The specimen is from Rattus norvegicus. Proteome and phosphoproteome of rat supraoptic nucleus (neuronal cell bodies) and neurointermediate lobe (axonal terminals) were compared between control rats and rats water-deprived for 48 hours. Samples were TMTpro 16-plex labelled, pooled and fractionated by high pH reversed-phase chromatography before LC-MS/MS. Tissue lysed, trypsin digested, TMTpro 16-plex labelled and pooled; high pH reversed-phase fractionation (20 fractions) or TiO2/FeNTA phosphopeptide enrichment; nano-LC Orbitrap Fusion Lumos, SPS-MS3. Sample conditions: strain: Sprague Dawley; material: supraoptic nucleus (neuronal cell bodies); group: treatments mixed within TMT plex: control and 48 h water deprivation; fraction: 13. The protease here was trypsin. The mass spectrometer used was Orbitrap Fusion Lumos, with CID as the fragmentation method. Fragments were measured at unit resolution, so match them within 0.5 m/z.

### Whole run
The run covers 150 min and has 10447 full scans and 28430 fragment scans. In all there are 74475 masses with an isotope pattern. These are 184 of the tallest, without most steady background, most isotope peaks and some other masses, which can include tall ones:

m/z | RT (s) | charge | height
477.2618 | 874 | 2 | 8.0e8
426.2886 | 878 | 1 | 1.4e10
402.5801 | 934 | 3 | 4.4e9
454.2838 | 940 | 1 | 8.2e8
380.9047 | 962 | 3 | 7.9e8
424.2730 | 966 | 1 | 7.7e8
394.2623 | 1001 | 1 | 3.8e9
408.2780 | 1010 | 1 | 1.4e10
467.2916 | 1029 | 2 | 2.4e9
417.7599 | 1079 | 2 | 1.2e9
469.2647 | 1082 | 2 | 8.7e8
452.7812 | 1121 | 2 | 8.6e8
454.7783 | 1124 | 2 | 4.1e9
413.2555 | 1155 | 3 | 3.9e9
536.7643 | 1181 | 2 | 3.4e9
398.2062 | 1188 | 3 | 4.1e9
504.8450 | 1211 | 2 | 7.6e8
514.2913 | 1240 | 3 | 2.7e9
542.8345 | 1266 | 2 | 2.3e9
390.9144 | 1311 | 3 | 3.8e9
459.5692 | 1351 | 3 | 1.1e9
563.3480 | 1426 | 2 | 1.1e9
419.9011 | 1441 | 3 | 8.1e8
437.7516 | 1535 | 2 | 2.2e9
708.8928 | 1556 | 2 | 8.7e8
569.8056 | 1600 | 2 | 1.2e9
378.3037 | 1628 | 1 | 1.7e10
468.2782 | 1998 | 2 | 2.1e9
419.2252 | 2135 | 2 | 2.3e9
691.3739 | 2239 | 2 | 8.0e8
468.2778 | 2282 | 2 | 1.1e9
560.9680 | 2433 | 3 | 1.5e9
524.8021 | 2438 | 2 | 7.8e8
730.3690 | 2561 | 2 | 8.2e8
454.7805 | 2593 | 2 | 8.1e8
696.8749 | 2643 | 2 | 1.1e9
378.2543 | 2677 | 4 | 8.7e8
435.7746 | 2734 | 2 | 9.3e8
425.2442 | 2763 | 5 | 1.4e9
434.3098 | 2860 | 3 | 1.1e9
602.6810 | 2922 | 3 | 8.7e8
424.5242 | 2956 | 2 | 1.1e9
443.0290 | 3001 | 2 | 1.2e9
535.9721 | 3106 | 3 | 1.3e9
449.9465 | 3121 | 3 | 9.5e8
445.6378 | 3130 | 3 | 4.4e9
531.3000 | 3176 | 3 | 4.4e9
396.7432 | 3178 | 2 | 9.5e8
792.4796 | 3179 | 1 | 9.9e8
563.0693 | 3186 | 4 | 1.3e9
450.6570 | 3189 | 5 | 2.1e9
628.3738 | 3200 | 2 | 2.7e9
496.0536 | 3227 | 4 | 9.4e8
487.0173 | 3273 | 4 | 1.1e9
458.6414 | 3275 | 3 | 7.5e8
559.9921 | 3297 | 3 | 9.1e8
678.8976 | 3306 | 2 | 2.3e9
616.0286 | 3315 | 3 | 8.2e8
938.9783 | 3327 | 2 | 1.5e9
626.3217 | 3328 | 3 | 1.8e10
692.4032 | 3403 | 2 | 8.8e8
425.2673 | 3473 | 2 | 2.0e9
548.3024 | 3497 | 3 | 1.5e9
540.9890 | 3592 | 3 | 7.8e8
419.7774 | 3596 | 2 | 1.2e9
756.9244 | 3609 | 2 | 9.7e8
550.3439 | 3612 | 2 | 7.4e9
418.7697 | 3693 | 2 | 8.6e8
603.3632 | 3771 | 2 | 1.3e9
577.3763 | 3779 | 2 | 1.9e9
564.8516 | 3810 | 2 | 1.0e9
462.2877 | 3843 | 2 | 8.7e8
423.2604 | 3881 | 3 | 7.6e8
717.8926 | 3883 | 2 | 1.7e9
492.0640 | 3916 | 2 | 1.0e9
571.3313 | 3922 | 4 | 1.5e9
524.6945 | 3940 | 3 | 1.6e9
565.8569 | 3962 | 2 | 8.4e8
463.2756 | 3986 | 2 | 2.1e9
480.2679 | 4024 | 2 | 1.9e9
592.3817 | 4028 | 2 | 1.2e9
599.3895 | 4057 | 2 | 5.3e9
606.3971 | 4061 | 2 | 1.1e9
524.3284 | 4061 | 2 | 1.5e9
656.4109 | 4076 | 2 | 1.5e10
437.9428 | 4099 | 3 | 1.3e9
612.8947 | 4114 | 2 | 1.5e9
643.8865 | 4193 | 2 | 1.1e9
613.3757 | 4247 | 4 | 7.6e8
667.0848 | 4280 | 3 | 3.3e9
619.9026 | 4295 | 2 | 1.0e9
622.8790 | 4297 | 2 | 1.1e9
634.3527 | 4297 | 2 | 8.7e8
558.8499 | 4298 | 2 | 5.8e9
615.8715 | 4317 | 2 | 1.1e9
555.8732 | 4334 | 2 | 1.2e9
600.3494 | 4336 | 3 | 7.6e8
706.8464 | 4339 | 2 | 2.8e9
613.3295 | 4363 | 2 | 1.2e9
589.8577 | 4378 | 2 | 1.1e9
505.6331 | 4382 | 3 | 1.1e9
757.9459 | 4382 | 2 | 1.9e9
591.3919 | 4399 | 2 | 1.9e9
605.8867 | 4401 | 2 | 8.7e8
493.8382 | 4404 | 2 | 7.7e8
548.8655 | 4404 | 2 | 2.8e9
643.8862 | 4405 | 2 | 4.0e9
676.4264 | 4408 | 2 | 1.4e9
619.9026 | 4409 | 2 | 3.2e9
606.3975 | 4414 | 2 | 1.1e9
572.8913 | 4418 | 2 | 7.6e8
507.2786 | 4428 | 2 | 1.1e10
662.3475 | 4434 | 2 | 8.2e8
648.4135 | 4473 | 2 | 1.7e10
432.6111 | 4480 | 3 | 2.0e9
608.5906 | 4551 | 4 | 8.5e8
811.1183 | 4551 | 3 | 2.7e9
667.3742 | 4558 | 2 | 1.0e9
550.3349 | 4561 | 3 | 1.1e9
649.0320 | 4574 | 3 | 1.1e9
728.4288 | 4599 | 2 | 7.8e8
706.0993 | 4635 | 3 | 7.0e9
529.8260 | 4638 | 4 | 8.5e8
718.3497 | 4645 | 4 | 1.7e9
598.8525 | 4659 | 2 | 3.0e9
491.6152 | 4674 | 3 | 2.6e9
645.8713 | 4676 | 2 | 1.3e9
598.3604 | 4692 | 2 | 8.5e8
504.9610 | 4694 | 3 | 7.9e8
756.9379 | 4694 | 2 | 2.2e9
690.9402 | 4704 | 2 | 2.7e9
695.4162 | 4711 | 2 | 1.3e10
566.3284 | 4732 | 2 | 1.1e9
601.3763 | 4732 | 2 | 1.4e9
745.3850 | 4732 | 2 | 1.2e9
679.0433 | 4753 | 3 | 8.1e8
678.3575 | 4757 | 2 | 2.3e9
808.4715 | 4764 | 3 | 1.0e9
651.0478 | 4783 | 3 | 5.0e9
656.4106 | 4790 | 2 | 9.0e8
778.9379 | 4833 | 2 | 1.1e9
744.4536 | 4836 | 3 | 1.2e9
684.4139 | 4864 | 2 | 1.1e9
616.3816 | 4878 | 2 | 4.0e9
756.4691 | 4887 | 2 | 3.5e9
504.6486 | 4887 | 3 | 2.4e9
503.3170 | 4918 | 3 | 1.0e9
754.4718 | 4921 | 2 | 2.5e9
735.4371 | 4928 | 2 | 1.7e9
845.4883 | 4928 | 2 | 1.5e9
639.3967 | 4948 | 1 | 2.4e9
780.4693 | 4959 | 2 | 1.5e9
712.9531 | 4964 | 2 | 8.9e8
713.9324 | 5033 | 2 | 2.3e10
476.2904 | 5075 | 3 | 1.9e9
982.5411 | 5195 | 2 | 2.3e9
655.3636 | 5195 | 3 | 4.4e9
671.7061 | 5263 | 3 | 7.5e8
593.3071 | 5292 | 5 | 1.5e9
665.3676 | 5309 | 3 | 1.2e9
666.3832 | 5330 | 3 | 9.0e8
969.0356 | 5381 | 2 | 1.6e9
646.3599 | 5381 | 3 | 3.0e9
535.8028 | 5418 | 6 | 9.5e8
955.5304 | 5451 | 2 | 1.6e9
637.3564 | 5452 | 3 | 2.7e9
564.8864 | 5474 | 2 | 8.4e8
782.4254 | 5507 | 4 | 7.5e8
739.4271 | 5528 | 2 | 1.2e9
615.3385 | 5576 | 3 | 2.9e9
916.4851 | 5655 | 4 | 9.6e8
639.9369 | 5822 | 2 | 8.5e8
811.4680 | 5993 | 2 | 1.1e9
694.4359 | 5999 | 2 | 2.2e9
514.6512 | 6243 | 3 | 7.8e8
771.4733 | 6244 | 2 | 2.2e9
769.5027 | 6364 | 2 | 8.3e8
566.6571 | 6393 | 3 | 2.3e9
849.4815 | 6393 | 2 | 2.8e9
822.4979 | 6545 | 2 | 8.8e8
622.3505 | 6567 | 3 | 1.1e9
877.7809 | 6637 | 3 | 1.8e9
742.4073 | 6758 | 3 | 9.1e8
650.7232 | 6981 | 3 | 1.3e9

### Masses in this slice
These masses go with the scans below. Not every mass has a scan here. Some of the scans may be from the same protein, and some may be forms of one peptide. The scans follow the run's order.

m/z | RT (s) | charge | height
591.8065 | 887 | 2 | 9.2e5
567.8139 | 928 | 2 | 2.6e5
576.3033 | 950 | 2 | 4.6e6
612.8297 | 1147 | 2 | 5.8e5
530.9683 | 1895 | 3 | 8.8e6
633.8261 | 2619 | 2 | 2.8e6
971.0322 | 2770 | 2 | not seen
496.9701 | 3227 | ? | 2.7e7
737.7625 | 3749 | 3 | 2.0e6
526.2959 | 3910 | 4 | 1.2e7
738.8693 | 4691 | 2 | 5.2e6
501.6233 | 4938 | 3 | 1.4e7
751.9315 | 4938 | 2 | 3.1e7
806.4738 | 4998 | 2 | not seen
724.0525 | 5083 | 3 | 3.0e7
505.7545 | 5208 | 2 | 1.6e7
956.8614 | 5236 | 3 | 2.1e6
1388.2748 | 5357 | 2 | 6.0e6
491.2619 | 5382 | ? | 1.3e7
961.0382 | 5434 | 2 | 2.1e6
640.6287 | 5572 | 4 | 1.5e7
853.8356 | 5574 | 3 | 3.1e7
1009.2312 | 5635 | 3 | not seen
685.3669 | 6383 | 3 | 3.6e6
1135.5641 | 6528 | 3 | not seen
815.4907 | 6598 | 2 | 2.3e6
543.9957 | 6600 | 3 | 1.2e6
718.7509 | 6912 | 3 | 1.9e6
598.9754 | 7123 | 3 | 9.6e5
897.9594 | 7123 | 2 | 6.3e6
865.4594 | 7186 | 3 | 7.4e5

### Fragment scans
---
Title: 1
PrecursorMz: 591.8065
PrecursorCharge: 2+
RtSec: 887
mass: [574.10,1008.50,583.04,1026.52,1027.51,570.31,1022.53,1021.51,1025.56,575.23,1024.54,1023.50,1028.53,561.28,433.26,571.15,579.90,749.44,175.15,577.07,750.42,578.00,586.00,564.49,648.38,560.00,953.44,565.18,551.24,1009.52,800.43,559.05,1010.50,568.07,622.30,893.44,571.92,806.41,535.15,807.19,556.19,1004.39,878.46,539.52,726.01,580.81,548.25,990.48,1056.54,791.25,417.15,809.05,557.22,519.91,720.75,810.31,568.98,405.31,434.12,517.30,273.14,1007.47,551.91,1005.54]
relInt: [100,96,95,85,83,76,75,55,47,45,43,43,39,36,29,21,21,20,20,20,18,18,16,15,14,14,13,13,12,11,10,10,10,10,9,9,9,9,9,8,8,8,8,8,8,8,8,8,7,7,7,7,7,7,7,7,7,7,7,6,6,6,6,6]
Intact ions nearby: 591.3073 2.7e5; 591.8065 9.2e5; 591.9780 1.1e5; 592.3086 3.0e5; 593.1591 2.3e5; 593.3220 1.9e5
What it could be:
* (tmtpro)-QQSTGSDR (near certain)
Annotation: y1 = 175.15, y5 = 535.15, y6 = 622.30, b1 = 433.26, b2 = 561.28, b3 = 648.38, b4 = 749.44, b5 = 806.41, b6 = 893.44, b7 = 1008.50, y2-NH3 = 273.14, y4-NH3 = 417.15, y5-H2O = 517.30, b7-H2O = 990.48, a1 = 405.31, precursor-H2O 2+ = 583.04, b7 M+1 = 1009.52

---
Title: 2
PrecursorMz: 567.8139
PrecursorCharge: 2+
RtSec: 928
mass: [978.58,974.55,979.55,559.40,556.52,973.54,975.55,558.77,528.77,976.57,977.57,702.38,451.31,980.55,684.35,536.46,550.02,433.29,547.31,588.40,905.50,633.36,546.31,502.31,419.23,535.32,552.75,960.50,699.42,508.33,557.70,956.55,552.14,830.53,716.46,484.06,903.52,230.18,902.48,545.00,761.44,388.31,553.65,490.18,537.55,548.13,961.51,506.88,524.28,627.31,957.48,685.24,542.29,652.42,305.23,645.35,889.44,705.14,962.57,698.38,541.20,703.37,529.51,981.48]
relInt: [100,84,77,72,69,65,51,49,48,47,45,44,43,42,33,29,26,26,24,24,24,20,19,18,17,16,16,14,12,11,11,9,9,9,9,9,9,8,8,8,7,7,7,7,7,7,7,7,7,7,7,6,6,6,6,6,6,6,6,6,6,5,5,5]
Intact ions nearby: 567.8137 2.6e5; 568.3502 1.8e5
What it could be:
* (tmtpro)-QAEQQAR (very likely)
Annotation: y4 = 502.31, y6 = 702.38, b1 = 433.29, b3 = 633.36, b4 = 761.44, b5 = 889.44, b6 = 960.50, precursor-H2O 2+ = 558.77, y6 M+1 = 703.37, b6 M+1 = 961.51

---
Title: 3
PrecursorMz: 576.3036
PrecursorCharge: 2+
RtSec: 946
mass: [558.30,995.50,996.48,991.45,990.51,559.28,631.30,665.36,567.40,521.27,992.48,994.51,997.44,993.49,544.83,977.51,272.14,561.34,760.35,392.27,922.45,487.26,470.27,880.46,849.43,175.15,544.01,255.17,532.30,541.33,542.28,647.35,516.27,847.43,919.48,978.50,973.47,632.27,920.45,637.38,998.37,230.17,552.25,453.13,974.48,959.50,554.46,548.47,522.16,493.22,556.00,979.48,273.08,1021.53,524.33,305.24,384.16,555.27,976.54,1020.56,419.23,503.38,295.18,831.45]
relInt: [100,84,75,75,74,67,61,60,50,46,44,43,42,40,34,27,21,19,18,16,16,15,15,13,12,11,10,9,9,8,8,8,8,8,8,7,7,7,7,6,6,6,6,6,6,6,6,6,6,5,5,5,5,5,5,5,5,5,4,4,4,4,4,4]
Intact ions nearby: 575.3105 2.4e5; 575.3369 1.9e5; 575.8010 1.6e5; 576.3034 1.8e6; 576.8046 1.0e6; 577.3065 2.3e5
What it could be:
* (tmtpro)-SEGSPSQR (toss-up)
* (tmtpro)-SESGTNPR (long shot)
Annotation, taking the likeliest candidate: y1 = 175.15, y4 = 487.26, y6 = 631.30, y7 = 760.35, b1 = 392.27, b2 = 521.27, b4 = 665.36, b6 = 849.43, b7 = 977.51, y4-NH3 = 470.27, b2-H2O = 503.38, b4-H2O = 647.35, b6-H2O = 831.45, b7-H2O = 959.50, a2 = 493.22, a4 = 637.38, precursor-H2O 2+ = 567.40, b2 M+1 = 522.16, y6 M+1 = 632.27, b7 M+1 = 978.50

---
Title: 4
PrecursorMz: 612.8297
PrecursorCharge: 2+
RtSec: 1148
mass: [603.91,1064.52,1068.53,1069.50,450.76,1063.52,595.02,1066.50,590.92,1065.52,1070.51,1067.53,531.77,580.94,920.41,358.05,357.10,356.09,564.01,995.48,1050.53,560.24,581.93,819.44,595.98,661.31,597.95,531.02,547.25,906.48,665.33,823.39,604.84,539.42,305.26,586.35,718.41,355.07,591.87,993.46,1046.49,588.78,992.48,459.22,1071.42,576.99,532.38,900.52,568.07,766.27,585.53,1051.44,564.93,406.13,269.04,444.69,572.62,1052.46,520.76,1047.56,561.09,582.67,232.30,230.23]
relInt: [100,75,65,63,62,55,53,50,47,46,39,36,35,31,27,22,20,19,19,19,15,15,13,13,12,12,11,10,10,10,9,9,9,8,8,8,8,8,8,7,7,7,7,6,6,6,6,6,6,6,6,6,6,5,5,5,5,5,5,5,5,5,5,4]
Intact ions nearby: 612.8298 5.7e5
What it could be:
* (tmtpro)-PGTTGTSSGR (near certain)
Annotation: y4 = 406.13, y6 = 564.01, y7 = 665.33, y8 = 766.27, y9 = 823.39, b2 = 459.22, b3 = 560.24, b4 = 661.31, b5 = 718.41, b6 = 819.44, b7 = 906.48, b8 = 993.46, b9 = 1050.53, y6-NH3 = 547.25, a3 = 532.38, precursor-H2O 2+ = 603.91, b3 M+1 = 561.09, y6 M+1 = 564.93, b9 M+1 = 1051.44

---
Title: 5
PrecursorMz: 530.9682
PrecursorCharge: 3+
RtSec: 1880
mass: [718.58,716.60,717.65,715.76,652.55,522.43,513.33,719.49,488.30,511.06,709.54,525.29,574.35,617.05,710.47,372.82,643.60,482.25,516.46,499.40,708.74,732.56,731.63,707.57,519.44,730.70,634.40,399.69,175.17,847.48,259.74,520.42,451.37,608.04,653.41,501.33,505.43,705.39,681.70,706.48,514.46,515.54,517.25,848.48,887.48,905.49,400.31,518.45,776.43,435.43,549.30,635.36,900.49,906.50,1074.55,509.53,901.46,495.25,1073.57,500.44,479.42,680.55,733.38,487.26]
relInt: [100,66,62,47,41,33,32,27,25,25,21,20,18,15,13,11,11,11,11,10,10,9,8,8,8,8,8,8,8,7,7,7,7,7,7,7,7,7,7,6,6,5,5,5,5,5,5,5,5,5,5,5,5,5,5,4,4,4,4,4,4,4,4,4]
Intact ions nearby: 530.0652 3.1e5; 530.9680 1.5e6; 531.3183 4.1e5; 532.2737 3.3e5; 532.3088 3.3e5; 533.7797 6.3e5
What it could be:
* (tmtpro)-GRPEAAASSTALR (near certain)
Annotation: y1 = 175.17, y6 = 634.40, y7 = 705.39, y8 = 776.43, y9 = 847.48, y11 = 1073.57, b2 2+ = 259.74, b4 2+ = 372.82, b7 2+ = 479.42, b10 2+ = 617.05, b11 2+ = 652.55, b12 2+ = 708.74, b2-NH3 = 501.33, b11-H2O 2+ = 643.60, precursor-H2O 3+ = 525.29

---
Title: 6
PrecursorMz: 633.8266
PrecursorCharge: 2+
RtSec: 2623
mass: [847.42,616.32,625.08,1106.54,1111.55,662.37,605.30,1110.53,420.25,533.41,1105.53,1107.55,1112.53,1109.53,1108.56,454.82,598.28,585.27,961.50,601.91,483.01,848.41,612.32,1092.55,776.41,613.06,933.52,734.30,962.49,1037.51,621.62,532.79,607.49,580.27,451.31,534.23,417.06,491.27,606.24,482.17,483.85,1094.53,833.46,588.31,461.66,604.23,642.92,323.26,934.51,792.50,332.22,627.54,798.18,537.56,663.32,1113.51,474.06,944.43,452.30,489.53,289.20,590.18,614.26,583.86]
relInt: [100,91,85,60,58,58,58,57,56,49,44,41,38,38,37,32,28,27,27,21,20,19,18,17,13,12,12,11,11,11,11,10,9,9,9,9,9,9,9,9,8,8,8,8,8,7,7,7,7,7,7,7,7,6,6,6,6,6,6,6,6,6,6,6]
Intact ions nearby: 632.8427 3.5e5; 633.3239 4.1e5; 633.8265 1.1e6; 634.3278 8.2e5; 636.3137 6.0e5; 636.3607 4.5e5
What it could be:
* (tmtpro)-DLENGQMR (near certain)
Annotation: y4 = 491.27, y5 = 605.30, y6 = 734.30, y7 = 847.42, b1 = 420.25, b2 = 533.41, b3 = 662.37, b4 = 776.41, b5 = 833.46, b6 = 961.50, b7 = 1092.55, y2-NH3 = 289.20, y5-NH3 = 588.31, b6-NH3 = 944.43, a6 = 933.52, precursor-H2O 2+ = 625.08, b2 M+1 = 534.23, y5 M+1 = 606.24, b3 M+1 = 663.32, y7 M+1 = 848.41, b6 M+1 = 962.49

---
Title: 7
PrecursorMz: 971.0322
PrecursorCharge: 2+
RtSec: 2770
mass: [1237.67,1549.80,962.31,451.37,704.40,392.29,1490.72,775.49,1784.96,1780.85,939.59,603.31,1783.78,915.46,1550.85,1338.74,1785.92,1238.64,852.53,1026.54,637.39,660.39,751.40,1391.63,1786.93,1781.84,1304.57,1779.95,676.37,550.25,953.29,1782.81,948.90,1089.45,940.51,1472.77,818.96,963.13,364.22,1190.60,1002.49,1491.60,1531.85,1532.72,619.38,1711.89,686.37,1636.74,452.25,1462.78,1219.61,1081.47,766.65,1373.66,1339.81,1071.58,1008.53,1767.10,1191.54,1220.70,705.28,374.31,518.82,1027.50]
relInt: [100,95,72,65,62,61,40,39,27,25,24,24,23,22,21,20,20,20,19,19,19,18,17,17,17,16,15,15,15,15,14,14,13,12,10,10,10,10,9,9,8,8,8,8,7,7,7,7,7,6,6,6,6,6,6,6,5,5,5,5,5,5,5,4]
What it could be:
* (tmtpro)-SPNTPNSSTNSVK(tmtpro) (near certain)
Annotation: y1 = 451.37, y2 = 550.25, y3 = 637.39, y4 = 751.40, y5 = 852.53, y6 = 939.59, y7 = 1026.54, y9 = 1237.67, y10 = 1338.74, y12 = 1549.80, y12 2+ = 775.49, b1 = 392.29, b3 = 603.31, b4 = 704.40, b6 = 915.46, b7 = 1002.49, b8 = 1089.45, b9 = 1190.60, b10 = 1304.57, b11 = 1391.63, b12 = 1490.72, y7-H2O = 1008.53, y9-H2O = 1219.61, y12-H2O = 1531.85, b4-H2O = 686.37, b8-H2O = 1071.58, b11-H2O = 1373.66, b12-H2O = 1472.77, a1 = 364.22, a4 = 676.37, a12 = 1462.78, precursor-H2O 2+ = 962.31, y1 M+1 = 452.25, b4 M+1 = 705.28, y6 M+1 = 940.51, y7 M+1 = 1027.50, b9 M+1 = 1191.54, y9 M+1 = 1238.64, y10 M+1 = 1339.81, b12 M+1 = 1491.60, y12 M+1 = 1550.85

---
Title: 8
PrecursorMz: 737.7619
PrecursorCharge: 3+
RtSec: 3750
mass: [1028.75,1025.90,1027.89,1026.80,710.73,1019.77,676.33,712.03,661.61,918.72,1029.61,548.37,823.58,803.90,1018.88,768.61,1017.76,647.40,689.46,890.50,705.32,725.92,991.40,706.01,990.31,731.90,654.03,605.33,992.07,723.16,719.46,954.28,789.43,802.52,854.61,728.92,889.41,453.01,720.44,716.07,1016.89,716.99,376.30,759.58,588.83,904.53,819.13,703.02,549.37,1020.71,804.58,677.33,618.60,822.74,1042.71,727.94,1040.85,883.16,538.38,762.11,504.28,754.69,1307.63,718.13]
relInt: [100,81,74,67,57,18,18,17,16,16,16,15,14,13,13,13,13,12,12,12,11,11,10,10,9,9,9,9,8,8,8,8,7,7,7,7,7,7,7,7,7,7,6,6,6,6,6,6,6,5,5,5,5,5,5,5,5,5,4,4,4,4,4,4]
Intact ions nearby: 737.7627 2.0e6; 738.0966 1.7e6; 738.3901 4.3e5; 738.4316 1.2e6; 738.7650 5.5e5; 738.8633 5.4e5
What it could be:
* (tmtpro)-AAQNISK(tmtpro)TIATSQNR (near certain)
Annotation: y4 = 504.28, y5 = 605.33, y6 = 676.33, y7 = 789.43, y8 = 890.50, y10 2+ = 705.32, y11 2+ = 762.11, y12 2+ = 819.13, y13 2+ = 883.16, y14 2+ = 918.72, b1 = 376.30, b4 = 689.46, b5 = 802.52, b7 2+ = 661.61, b8 2+ = 712.03, b9 2+ = 768.61, b10 2+ = 803.90, b11 2+ = 854.61, precursor-H2O 3+ = 731.90, y6 M+1 = 677.33

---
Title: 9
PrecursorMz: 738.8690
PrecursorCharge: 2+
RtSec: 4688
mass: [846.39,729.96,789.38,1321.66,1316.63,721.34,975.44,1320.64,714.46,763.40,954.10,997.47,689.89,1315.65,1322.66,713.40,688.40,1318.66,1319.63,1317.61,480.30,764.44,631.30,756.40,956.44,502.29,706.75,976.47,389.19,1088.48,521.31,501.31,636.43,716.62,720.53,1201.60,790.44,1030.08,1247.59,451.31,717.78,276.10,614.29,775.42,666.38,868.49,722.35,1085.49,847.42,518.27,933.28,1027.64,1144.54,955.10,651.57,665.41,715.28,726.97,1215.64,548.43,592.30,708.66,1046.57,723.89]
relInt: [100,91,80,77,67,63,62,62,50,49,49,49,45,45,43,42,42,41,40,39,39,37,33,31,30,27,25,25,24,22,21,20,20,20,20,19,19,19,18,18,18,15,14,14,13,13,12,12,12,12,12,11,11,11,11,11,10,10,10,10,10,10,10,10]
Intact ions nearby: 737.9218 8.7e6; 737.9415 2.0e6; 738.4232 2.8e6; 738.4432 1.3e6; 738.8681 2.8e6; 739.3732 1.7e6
What it could be:
* (tmtpro)-SEAEFEFASR (very likely)
Annotation: y4 = 480.30, y6 = 756.40, y8 = 956.44, y9 = 1085.49, b2 = 521.31, b3 = 592.30, b4 = 721.34, b5 = 868.49, b6 = 997.47, b7 = 1144.54, b8 = 1215.64, precursor-H2O 2+ = 729.96, b4 M+1 = 722.35

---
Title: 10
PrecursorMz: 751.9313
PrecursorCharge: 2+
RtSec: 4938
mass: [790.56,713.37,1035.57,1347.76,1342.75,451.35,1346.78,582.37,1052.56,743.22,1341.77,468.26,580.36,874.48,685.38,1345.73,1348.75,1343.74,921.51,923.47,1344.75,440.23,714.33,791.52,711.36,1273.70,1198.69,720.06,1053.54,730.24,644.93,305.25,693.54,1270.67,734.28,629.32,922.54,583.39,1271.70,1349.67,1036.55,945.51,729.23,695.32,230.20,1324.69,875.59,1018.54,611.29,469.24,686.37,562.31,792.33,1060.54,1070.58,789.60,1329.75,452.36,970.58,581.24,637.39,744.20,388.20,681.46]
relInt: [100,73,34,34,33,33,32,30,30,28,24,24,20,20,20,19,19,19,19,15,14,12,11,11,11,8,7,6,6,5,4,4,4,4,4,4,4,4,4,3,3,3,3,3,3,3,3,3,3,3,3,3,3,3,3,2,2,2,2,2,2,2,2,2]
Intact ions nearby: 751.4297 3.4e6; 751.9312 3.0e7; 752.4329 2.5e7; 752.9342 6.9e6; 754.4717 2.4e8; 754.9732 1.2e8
What it could be:
* (tmtpro)-YNMPLEK(tmtpro) (near certain)
Annotation: y1 = 451.35, y2 = 580.36, y3 = 693.54, y4 = 790.56, y5 = 921.51, y6 = 1035.57, b1 = 468.26, b2 = 582.37, b3 = 713.37, b5 = 923.47, b6 = 1052.56, y2-H2O = 562.31, y6-NH3 = 1018.54, b3-H2O = 695.32, a1 = 440.23, a3 = 685.38, precursor-H2O 2+ = 743.22, y1 M+1 = 452.36, b1 M+1 = 469.24, y2 M+1 = 581.24, b2 M+1 = 583.39, b3 M+1 = 714.33, y4 M+1 = 791.52, y5 M+1 = 922.54, y6 M+1 = 1036.55, b6 M+1 = 1053.54

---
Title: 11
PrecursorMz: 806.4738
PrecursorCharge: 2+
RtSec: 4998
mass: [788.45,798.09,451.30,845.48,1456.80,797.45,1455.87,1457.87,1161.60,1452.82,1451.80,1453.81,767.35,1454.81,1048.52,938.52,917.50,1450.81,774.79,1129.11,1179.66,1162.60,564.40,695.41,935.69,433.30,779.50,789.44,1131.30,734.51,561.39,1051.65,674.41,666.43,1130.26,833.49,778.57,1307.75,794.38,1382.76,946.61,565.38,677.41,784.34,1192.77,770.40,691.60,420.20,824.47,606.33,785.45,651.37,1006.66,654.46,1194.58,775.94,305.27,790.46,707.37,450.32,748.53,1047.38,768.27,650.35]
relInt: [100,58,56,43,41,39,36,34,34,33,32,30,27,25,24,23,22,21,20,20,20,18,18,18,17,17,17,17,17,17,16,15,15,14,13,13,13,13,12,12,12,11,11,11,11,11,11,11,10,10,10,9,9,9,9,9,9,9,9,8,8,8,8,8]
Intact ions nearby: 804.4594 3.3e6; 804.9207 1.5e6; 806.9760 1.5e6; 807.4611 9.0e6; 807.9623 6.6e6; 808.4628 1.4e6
What it could be:
* (tmtpro)-QQLNEMLK(tmtpro) (near certain)
Annotation: y1 = 451.30, y2 = 564.40, y3 = 695.41, y4 = 824.47, y5 = 938.52, y6 = 1051.65, y7 = 1179.66, b1 = 433.30, b2 = 561.39, b3 = 674.41, b4 = 788.45, b5 = 917.50, b6 = 1048.52, b7 = 1161.60, y3-H2O = 677.41, b4-H2O = 770.40, precursor-H2O 2+ = 797.45, b4 M+1 = 789.44

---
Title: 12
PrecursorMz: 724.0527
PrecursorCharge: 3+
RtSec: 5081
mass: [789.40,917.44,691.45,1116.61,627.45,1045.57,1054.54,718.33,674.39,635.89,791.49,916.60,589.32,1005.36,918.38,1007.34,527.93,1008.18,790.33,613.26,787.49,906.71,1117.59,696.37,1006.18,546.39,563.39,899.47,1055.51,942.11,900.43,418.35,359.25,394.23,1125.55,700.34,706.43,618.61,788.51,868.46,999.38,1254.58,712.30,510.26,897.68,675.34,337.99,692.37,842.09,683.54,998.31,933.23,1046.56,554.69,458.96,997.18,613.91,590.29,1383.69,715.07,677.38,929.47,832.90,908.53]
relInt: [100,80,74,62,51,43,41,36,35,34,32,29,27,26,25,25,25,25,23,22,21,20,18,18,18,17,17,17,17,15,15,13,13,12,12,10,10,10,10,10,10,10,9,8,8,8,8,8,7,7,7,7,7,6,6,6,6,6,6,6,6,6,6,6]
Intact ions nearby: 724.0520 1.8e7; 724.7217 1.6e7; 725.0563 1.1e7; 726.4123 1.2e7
What it could be:
* (tmtpro)-LQQLEEAHQAETEALR (near certain)
Annotation: y3 = 359.25, y5 = 589.32, y6 = 718.33, y7 = 789.40, y8 = 917.44, y9 = 1054.54, y9 2+ = 527.93, y10 = 1125.55, y10 2+ = 563.39, y11 = 1254.58, y12 = 1383.69, b1 = 418.35, b2 = 546.39, b3 = 674.39, b4 = 787.49, b4 2+ = 394.23, b5 = 916.60, b6 = 1045.57, b7 = 1116.61, b8 2+ = 627.45, b9 2+ = 691.45, b11 2+ = 791.49, b12 2+ = 842.09, b13 2+ = 906.71, b14 2+ = 942.11, y6-H2O = 700.34, b12-H2O 2+ = 832.90, b13-H2O 2+ = 897.68, b5-NH3 or y8-H2O = 899.47, y5 M+1 = 590.29, b3 M+1 = 675.34, b4 M+1 = 788.51, y7 M+1 = 790.33, y8 M+1 = 918.38, b6 M+1 = 1046.56, y9 M+1 = 1055.51, b7 M+1 = 1117.59

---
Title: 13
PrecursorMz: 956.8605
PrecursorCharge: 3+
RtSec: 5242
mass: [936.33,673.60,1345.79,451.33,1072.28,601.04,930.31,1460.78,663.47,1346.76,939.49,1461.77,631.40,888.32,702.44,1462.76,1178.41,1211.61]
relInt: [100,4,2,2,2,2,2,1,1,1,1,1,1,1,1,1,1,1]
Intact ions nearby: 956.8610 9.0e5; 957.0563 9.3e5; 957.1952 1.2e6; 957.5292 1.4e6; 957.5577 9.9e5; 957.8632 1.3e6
What it could be:
* (tmtpro)-ASM(ox)QPAQ(deam)IAEGAGITTRQQRK(tmtpro) via the M+1 peak (long shot)
* (tmtpro)-ASM(ox)Q(deam)PAQIAEGAGITTRQQRK(tmtpro) via the M+1 peak (long shot)
* (tmtpro)-ASM(ox)QPAQIAEGAGITTRQQ(deam)RK(tmtpro) via the M+1 peak (long shot)
* (tmtpro)-ASM(ox)QPAQIAEGAGITTRQ(deam)QRK(tmtpro) via the M+1 peak (long shot)
Annotation, taking the likeliest candidate: none

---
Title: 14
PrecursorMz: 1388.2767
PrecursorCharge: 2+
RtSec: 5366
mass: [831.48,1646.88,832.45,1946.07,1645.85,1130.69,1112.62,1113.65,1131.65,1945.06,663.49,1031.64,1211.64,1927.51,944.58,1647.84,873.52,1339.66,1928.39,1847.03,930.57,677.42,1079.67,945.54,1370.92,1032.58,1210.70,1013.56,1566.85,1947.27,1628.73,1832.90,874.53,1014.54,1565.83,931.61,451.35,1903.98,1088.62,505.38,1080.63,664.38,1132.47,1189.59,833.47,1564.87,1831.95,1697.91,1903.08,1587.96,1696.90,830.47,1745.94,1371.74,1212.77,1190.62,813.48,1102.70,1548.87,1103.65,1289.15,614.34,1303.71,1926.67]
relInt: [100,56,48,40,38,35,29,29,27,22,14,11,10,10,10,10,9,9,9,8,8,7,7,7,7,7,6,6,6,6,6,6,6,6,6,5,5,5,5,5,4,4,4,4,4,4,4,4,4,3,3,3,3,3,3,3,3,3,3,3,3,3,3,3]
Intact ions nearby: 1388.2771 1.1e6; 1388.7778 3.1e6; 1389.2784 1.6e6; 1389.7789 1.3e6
What it could be:
* (tmtpro)-TVGTPIASVPGSTNTGTVPGPEK(tmtpro) (near certain)
Annotation: y1 = 451.35, y3 = 677.42, y5 = 831.48, y6 = 930.57, y8 = 1088.62, y9 = 1189.59, y10 = 1303.71, y13 = 1548.87, y14 = 1645.85, y16 = 1831.95, y17 = 1903.08, b2 = 505.38, b4 = 663.49, b6 = 873.52, b7 = 944.58, b9 = 1130.69, b12 = 1371.74, b18 = 1945.06, y5-H2O = 813.48, b9-H2O = 1112.62, b9-NH3 = 1113.65, b10-NH3 = 1210.70, a9 = 1102.70, y7 or b8 = 1031.64, b4 M+1 = 664.38, y5 M+1 = 832.45, b6 M+1 = 874.53, y6 M+1 = 931.61, b7 M+1 = 945.54, b9 M+1 = 1131.65, y9 M+1 = 1190.62, y17 M+1 = 1903.98

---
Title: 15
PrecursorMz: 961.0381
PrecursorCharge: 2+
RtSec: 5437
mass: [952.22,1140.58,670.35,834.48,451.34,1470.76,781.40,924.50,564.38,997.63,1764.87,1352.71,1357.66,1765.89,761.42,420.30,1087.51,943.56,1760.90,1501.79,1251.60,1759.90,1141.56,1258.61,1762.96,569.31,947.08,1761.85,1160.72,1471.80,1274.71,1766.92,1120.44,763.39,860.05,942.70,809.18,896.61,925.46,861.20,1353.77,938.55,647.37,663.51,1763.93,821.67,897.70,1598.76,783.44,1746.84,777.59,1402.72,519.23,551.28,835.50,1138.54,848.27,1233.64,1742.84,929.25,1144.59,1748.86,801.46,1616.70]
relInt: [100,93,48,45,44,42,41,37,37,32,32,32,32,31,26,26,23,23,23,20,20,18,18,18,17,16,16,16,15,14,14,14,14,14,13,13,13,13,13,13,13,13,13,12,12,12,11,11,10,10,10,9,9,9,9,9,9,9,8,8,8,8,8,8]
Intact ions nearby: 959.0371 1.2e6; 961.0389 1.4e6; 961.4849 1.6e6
What it could be:
* (tmtpro)-DVQNYYGNVLK(tmtpro) (near certain)
Annotation: y1 = 451.34, y2 = 564.38, y3 = 663.51, y4 = 777.59, y5 = 834.48, y6 = 997.63, y7 = 1160.72, y8 = 1274.71, y9 = 1402.72, y10 = 1501.79, b1 = 420.30, b2 = 519.23, b3 = 647.37, b4 = 761.42, b5 = 924.50, b6 = 1087.51, b7 = 1144.59, b8 = 1258.61, b9 = 1357.66, b10 = 1470.76, precursor-H2O 2+ = 952.22, y5 M+1 = 835.50, b5 M+1 = 925.46, b10 M+1 = 1471.80

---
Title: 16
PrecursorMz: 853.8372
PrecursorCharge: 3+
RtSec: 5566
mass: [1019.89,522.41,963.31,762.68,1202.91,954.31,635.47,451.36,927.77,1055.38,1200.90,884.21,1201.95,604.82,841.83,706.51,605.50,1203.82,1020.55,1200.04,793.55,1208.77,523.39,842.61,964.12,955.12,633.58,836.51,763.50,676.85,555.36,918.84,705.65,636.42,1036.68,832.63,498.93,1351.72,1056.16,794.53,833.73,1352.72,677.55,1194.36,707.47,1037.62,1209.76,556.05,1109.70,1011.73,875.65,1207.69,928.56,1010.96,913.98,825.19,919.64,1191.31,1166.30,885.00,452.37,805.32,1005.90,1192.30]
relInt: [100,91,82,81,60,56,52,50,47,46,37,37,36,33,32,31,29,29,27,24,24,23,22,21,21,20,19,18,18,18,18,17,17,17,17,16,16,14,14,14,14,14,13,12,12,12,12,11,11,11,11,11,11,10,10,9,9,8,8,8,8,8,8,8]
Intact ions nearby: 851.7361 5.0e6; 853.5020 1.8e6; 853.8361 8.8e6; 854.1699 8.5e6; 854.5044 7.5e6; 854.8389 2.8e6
What it could be:
* (tmtpro)-K(tmtpro)VC(cam)IVGSGNWGSAIAK(tmtpro) (near certain)
Annotation: y1 = 451.36, y2 = 522.41, y3 = 635.47, y4 = 706.51, y5 = 793.55, y7 = 1036.68, y9 = 1207.69, y11 = 1351.72, b2 = 836.51, b3 2+ = 498.93, b4 = 1109.70, b4 2+ = 555.36, b5 = 1208.77, b6 2+ = 633.58, b8 2+ = 705.65, b9 2+ = 762.68, b11 2+ = 884.21, b12 2+ = 927.77, b13 2+ = 963.31, b14 2+ = 1019.89, b15 2+ = 1055.38, y9 2+ or b5 2+ = 604.82, b7 2+ or y11 2+ = 676.85, y1 M+1 = 452.37, y2 M+1 = 523.39, y3 M+1 = 636.42, y4 M+1 = 707.47, y5 M+1 = 794.53, y7 M+1 = 1037.62, b5 M+1 = 1209.76, y11 M+1 = 1352.72

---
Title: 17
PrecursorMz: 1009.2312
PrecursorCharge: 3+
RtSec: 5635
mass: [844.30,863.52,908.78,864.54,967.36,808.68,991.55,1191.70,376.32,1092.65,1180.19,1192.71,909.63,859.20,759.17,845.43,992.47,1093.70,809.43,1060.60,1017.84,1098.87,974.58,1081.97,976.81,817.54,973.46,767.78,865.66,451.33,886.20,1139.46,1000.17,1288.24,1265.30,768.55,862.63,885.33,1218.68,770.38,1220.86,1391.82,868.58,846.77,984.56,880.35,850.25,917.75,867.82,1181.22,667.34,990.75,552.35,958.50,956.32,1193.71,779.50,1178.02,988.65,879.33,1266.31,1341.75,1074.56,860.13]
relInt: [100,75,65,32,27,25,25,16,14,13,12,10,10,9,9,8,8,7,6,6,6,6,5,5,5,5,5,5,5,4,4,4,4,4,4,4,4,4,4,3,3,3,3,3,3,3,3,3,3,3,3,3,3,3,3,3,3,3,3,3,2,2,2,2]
What it could be:
* (tmtpro)-APGLSTTGASASQTVTVVTQPVDTK(tmtpro) via the M+1 peak (near certain)
Annotation: y1 = 451.33, y2 = 552.35, y3 = 667.34, y5 = 863.52, y6 = 991.55, y7 = 1092.65, y8 = 1191.70, y10 = 1391.82, b1 = 376.32, b9 = 1060.60, b11 = 1218.68, b15 2+ = 817.54, b18 2+ = 967.36, b14-H2O 2+ = 759.17, b15-H2O 2+ = 808.68, b16-H2O 2+ = 859.20, b17-H2O 2+ = 908.78, y5 M+1 = 864.54, y6 M+1 = 992.47, y7 M+1 = 1093.70, y8 M+1 = 1192.71

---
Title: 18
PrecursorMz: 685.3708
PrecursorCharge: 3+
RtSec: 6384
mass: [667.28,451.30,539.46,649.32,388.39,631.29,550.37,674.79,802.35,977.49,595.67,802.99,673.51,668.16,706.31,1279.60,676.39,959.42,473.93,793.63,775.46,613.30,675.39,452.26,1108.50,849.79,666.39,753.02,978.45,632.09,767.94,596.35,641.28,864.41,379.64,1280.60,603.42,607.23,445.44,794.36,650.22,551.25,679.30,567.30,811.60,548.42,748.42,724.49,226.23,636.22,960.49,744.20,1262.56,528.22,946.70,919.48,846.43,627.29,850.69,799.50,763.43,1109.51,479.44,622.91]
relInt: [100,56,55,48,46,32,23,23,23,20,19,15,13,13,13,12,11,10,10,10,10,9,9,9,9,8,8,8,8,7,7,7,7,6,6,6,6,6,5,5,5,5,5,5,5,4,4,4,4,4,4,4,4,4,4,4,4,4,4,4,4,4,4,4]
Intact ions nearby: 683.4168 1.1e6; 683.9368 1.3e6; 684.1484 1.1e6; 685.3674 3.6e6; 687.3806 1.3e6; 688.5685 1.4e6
What it could be:
* FGDLSSVSAIMGNPQVK(tmtpro) (near certain)
Annotation: y1 = 451.30, y1 2+ = 226.23, y2 = 550.37, y4 = 775.46, y5 2+ = 445.44, y6 = 946.70, y6 2+ = 473.93, y7 2+ = 539.46, y8 2+ = 595.67, y10 2+ = 674.79, y11 2+ = 724.49, y12 2+ = 767.94, y13 2+ = 811.60, b6 = 607.23, b7 = 706.31, b9 = 864.41, b10 = 977.49, b11 = 1108.50, b13 = 1279.60, b15 2+ = 753.02, b16 2+ = 802.35, b9-H2O = 846.43, b10-H2O = 959.42, b13-NH3 = 1262.56, b16-H2O 2+ = 793.63, y4 2+ or b8-H2O 2+ = 388.39, y9 2+ or b13-H2O 2+ = 631.29, y1 M+1 = 452.26, y2 M+1 = 551.25, b10-H2O M+1 = 960.49, b10 M+1 = 978.45, b11 M+1 = 1109.51, b13 M+1 = 1280.60

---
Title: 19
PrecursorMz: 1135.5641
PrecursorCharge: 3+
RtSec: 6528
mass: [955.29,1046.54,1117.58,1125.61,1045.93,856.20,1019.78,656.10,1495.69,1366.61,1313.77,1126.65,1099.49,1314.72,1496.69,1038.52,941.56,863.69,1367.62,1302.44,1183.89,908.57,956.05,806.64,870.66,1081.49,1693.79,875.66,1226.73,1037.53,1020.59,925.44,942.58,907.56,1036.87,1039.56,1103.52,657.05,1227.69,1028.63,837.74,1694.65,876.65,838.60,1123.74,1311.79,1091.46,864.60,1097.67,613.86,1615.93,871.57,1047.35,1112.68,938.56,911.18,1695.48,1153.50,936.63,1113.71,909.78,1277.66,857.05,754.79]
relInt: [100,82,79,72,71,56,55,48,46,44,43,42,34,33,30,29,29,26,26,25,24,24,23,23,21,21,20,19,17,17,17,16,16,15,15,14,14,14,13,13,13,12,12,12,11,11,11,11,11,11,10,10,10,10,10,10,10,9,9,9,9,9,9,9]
What it could be:
* (tmtpro)-DTSSNDIN(deam)GGVEPTPSNVSTPSPSADLLGLR via the M+2 peak (long shot)
* (tmtpro)-DTSSN(deam)DINGGVEPTPSNVSTPSPSADLLGLR via the M+2 peak (long shot)
* (tmtpro)-DTSSNDINGGVEPTPSN(deam)VSTPSPSADLLGLR via the M+2 peak (long shot)
Annotation, taking the likeliest candidate: y9 = 941.56, y10 = 1028.63, y11 = 1125.61, y12 = 1226.73, y12 2+ = 613.86, y13 = 1313.77, y17 2+ = 856.20, y19 2+ = 955.29, y20 2+ = 1019.78, y22 2+ = 1097.67, y24 2+ = 1183.89, b7 = 1037.53, b18 2+ = 1045.93, y9 M+1 = 942.58, y11 M+1 = 1126.65, y12 M+1 = 1227.69, y13 M+1 = 1314.72

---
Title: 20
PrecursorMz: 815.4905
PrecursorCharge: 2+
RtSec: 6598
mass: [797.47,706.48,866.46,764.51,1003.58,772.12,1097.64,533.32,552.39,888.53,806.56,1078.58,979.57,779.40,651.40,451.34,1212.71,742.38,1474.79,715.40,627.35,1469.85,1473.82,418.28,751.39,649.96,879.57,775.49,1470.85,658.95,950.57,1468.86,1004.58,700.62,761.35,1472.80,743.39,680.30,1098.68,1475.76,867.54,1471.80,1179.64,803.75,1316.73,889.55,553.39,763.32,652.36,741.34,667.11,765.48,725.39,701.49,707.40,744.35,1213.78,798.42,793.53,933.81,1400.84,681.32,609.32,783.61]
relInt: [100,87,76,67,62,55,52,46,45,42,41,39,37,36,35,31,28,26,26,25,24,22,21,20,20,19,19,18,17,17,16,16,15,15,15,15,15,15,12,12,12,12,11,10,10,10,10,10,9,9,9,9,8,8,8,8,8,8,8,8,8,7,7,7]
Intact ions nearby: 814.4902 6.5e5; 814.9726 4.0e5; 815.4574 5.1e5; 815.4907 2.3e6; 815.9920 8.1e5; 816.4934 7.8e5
What it could be:
* (tmtpro)-IDFADIVTK(tmtpro) (near certain)
Annotation: y1 = 451.34, y2 = 552.39, y3 = 651.40, y4 = 764.51, y5 = 879.57, y6 = 950.57, y7 = 1097.64, y8 = 1212.71, b1 = 418.28, b2 = 533.32, b3 = 680.30, b4 = 751.39, b5 = 866.46, b6 = 979.57, b7 = 1078.58, b8 = 1179.64, precursor-H2O 2+ = 806.56, y2 M+1 = 553.39, b3 M+1 = 681.32, y4 M+1 = 765.48, b5 M+1 = 867.54, y7 M+1 = 1098.68, y8 M+1 = 1213.78

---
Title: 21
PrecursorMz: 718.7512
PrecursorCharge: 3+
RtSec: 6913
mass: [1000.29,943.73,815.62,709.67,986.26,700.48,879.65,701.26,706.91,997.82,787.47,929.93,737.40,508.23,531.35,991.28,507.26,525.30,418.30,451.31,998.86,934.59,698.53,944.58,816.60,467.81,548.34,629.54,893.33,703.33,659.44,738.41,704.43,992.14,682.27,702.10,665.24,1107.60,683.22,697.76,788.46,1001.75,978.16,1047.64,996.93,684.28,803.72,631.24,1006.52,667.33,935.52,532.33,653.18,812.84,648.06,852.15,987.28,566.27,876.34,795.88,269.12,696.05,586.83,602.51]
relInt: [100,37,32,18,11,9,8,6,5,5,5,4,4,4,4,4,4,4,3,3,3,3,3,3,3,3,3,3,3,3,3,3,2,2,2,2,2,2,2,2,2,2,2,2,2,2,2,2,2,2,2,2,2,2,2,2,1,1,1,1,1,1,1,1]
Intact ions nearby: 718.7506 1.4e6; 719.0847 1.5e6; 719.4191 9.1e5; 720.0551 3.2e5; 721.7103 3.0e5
What it could be:
* (tmtpro)-LIQQFLTLRPDQQLH (near certain)
Annotation: y4 = 525.30, y6 = 737.40, y7 = 893.33, y8 = 1006.52, y9 = 1107.60, b1 = 418.30, b2 = 531.35, b3 = 659.44, b4 = 787.47, b5 = 934.59, b9 2+ = 709.67, b11 2+ = 815.62, b12 2+ = 879.65, b13 2+ = 943.73, b14 2+ = 1000.29, y4-H2O = 507.26, y4-NH3 = 508.23, b9-H2O 2+ = 700.48, b2 M+1 = 532.33, y6 M+1 = 738.41, b4 M+1 = 788.46, b5 M+1 = 935.52

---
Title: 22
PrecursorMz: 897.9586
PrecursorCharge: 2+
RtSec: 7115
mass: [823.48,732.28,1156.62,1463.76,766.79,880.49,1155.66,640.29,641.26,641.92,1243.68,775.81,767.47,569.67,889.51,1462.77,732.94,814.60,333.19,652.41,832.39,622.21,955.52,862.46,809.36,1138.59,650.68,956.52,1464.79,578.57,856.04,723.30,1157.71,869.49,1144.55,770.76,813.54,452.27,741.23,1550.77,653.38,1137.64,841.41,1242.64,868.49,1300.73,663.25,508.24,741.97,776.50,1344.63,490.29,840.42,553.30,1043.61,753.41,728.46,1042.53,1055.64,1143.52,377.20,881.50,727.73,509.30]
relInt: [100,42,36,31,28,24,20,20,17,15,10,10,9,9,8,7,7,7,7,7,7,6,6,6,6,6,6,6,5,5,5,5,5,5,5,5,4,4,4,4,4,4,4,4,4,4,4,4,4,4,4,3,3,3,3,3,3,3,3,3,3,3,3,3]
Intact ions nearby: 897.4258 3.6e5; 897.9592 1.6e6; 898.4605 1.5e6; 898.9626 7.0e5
What it could be:
* (tmtpro)-FSIDTSSISGYSLN (near certain)
Annotation: y3 = 333.19, y5 = 553.30, y6 = 640.29, y7 = 753.41, y11 = 1143.52, b1 = 452.27, b3 = 652.41, b4 = 767.47, b5 = 868.49, b6 = 955.52, b7 = 1042.53, b8 = 1155.66, b9 = 1242.64, b11 = 1462.77, y6-H2O = 622.21, y8-NH3 = 823.48, b8-H2O = 1137.64

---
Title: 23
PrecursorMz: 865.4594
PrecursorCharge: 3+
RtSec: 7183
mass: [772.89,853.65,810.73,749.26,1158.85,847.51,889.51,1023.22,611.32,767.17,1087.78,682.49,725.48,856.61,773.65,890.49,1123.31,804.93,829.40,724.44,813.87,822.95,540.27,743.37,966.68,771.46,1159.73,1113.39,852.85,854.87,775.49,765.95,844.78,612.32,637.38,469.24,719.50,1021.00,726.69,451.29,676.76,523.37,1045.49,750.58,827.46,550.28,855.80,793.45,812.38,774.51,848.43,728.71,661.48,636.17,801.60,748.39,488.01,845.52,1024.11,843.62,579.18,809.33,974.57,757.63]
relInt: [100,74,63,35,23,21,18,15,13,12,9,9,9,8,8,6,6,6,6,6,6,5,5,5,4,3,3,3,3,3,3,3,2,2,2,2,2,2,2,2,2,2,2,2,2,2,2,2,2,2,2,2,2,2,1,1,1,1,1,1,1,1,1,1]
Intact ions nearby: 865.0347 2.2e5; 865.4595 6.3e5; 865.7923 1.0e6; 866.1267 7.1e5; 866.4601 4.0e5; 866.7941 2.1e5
What it could be:
* (tmtpro)-SC(cam)FQFANNK(tmtpro)PEIEAALF (near certain)
Annotation: y8 = 889.51, y11 2+ = 775.49, y12 2+ = 810.73, b6 = 1045.49, b8 2+ = 637.38, b9 2+ = 853.65, b11 2+ = 966.68, b12 2+ = 1023.22, b13 2+ = 1087.78, b14 2+ = 1123.31, b15 2+ = 1158.85, y8 M+1 = 890.49

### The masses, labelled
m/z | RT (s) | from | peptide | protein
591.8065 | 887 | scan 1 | (tmtpro)-QQSTGSDR | Myo1e
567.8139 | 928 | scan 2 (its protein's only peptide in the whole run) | (tmtpro)-QAEQQAR | Tfdp1 (rests on one peptide)
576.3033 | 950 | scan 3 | (tmtpro)-SEGSPSQR (uncertain) | -
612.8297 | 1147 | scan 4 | (tmtpro)-PGTTGTSSGR | Sorbs3
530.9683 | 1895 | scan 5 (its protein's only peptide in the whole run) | (tmtpro)-GRPEAAASSTALR | Jmy (rests on one peptide)
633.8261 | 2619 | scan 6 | (tmtpro)-DLENGQMR | Aifm3
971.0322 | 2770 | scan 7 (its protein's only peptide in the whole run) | (tmtpro)-SPNTPNSSTNSVK(tmtpro) | Oxa1l (rests on one peptide)
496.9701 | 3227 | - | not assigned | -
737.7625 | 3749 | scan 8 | (tmtpro)-AAQNISK(tmtpro)TIATSQNR | Phb2
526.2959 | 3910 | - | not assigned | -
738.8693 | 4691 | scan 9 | (tmtpro)-SEAEFEFASR | Dmd
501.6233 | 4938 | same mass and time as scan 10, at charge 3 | (tmtpro)-YNMPLEK(tmtpro) | Mug1
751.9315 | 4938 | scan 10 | (tmtpro)-YNMPLEK(tmtpro) | Mug1
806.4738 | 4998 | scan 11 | (tmtpro)-QQLNEMLK(tmtpro) | Dmd
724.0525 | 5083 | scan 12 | (tmtpro)-LQQLEEAHQAETEALR | Numa1
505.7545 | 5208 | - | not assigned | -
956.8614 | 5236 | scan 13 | (tmtpro)-ASM(ox)QPAQ(deam)IAEGAGITTRQQRK(tmtpro) via the M+1 peak (only a guess) | Numa1, if the peptide is right
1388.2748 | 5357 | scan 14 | (tmtpro)-TVGTPIASVPGSTNTGTVPGPEK(tmtpro) | Psmd1
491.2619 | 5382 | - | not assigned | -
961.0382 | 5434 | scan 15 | (tmtpro)-DVQNYYGNVLK(tmtpro) | As3mt
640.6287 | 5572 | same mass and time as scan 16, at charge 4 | (tmtpro)-K(tmtpro)VC(cam)IVGSGNWGSAIAK(tmtpro) | Gpd1
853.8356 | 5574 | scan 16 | (tmtpro)-K(tmtpro)VC(cam)IVGSGNWGSAIAK(tmtpro) | Gpd1
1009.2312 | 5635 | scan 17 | (tmtpro)-APGLSTTGASASQTVTVVTQPVDTK(tmtpro) via the M+1 peak | Dmd
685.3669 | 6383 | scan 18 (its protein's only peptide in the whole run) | FGDLSSVSAIMGNPQVK(tmtpro) | Hbb-b1 (rests on one peptide)
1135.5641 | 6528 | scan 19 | (tmtpro)-DTSSNDIN(deam)GGVEPTPSNVSTPSPSADLLGLR via the M+2 peak (uncertain) | Ap2a1
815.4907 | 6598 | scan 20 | (tmtpro)-IDFADIVTK(tmtpro) | Myo1e
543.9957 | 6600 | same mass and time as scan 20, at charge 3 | (tmtpro)-IDFADIVTK(tmtpro) | Myo1e
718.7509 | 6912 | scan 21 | (tmtpro)-LIQQFLTLRPDQQLH | Cds2
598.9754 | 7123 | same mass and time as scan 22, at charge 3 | (tmtpro)-FSIDTSSISGYSLN | Mug1 (or a close relative)
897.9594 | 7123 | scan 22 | (tmtpro)-FSIDTSSISGYSLN | Mug1 (or a close relative)
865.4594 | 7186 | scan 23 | (tmtpro)-SC(cam)FQFANNK(tmtpro)PEIEAALF | Dmd

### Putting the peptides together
- Scans 1 and 20: 2 peptides of Unconventional myosin-Ie (Myo1e, Q63356). These scans cover residues 764-772 and 999-1006 of its 1107 residues.
- Scans 9, 11, 17 and 23: 4 peptides of Dystrophin (Dmd, P11530). These scans cover residues 1118-1127, 2420-2444, 2565-2572 and 3257-3273 of its 3677 residues.
- Scans 10 and 22: 2 peptides of Murinoglobulin-1 (Mug1, Q03626). These scans cover residues 405-418 and 1343-1349 of its 1487 residues. 1 of the peptides could also come from a close relative.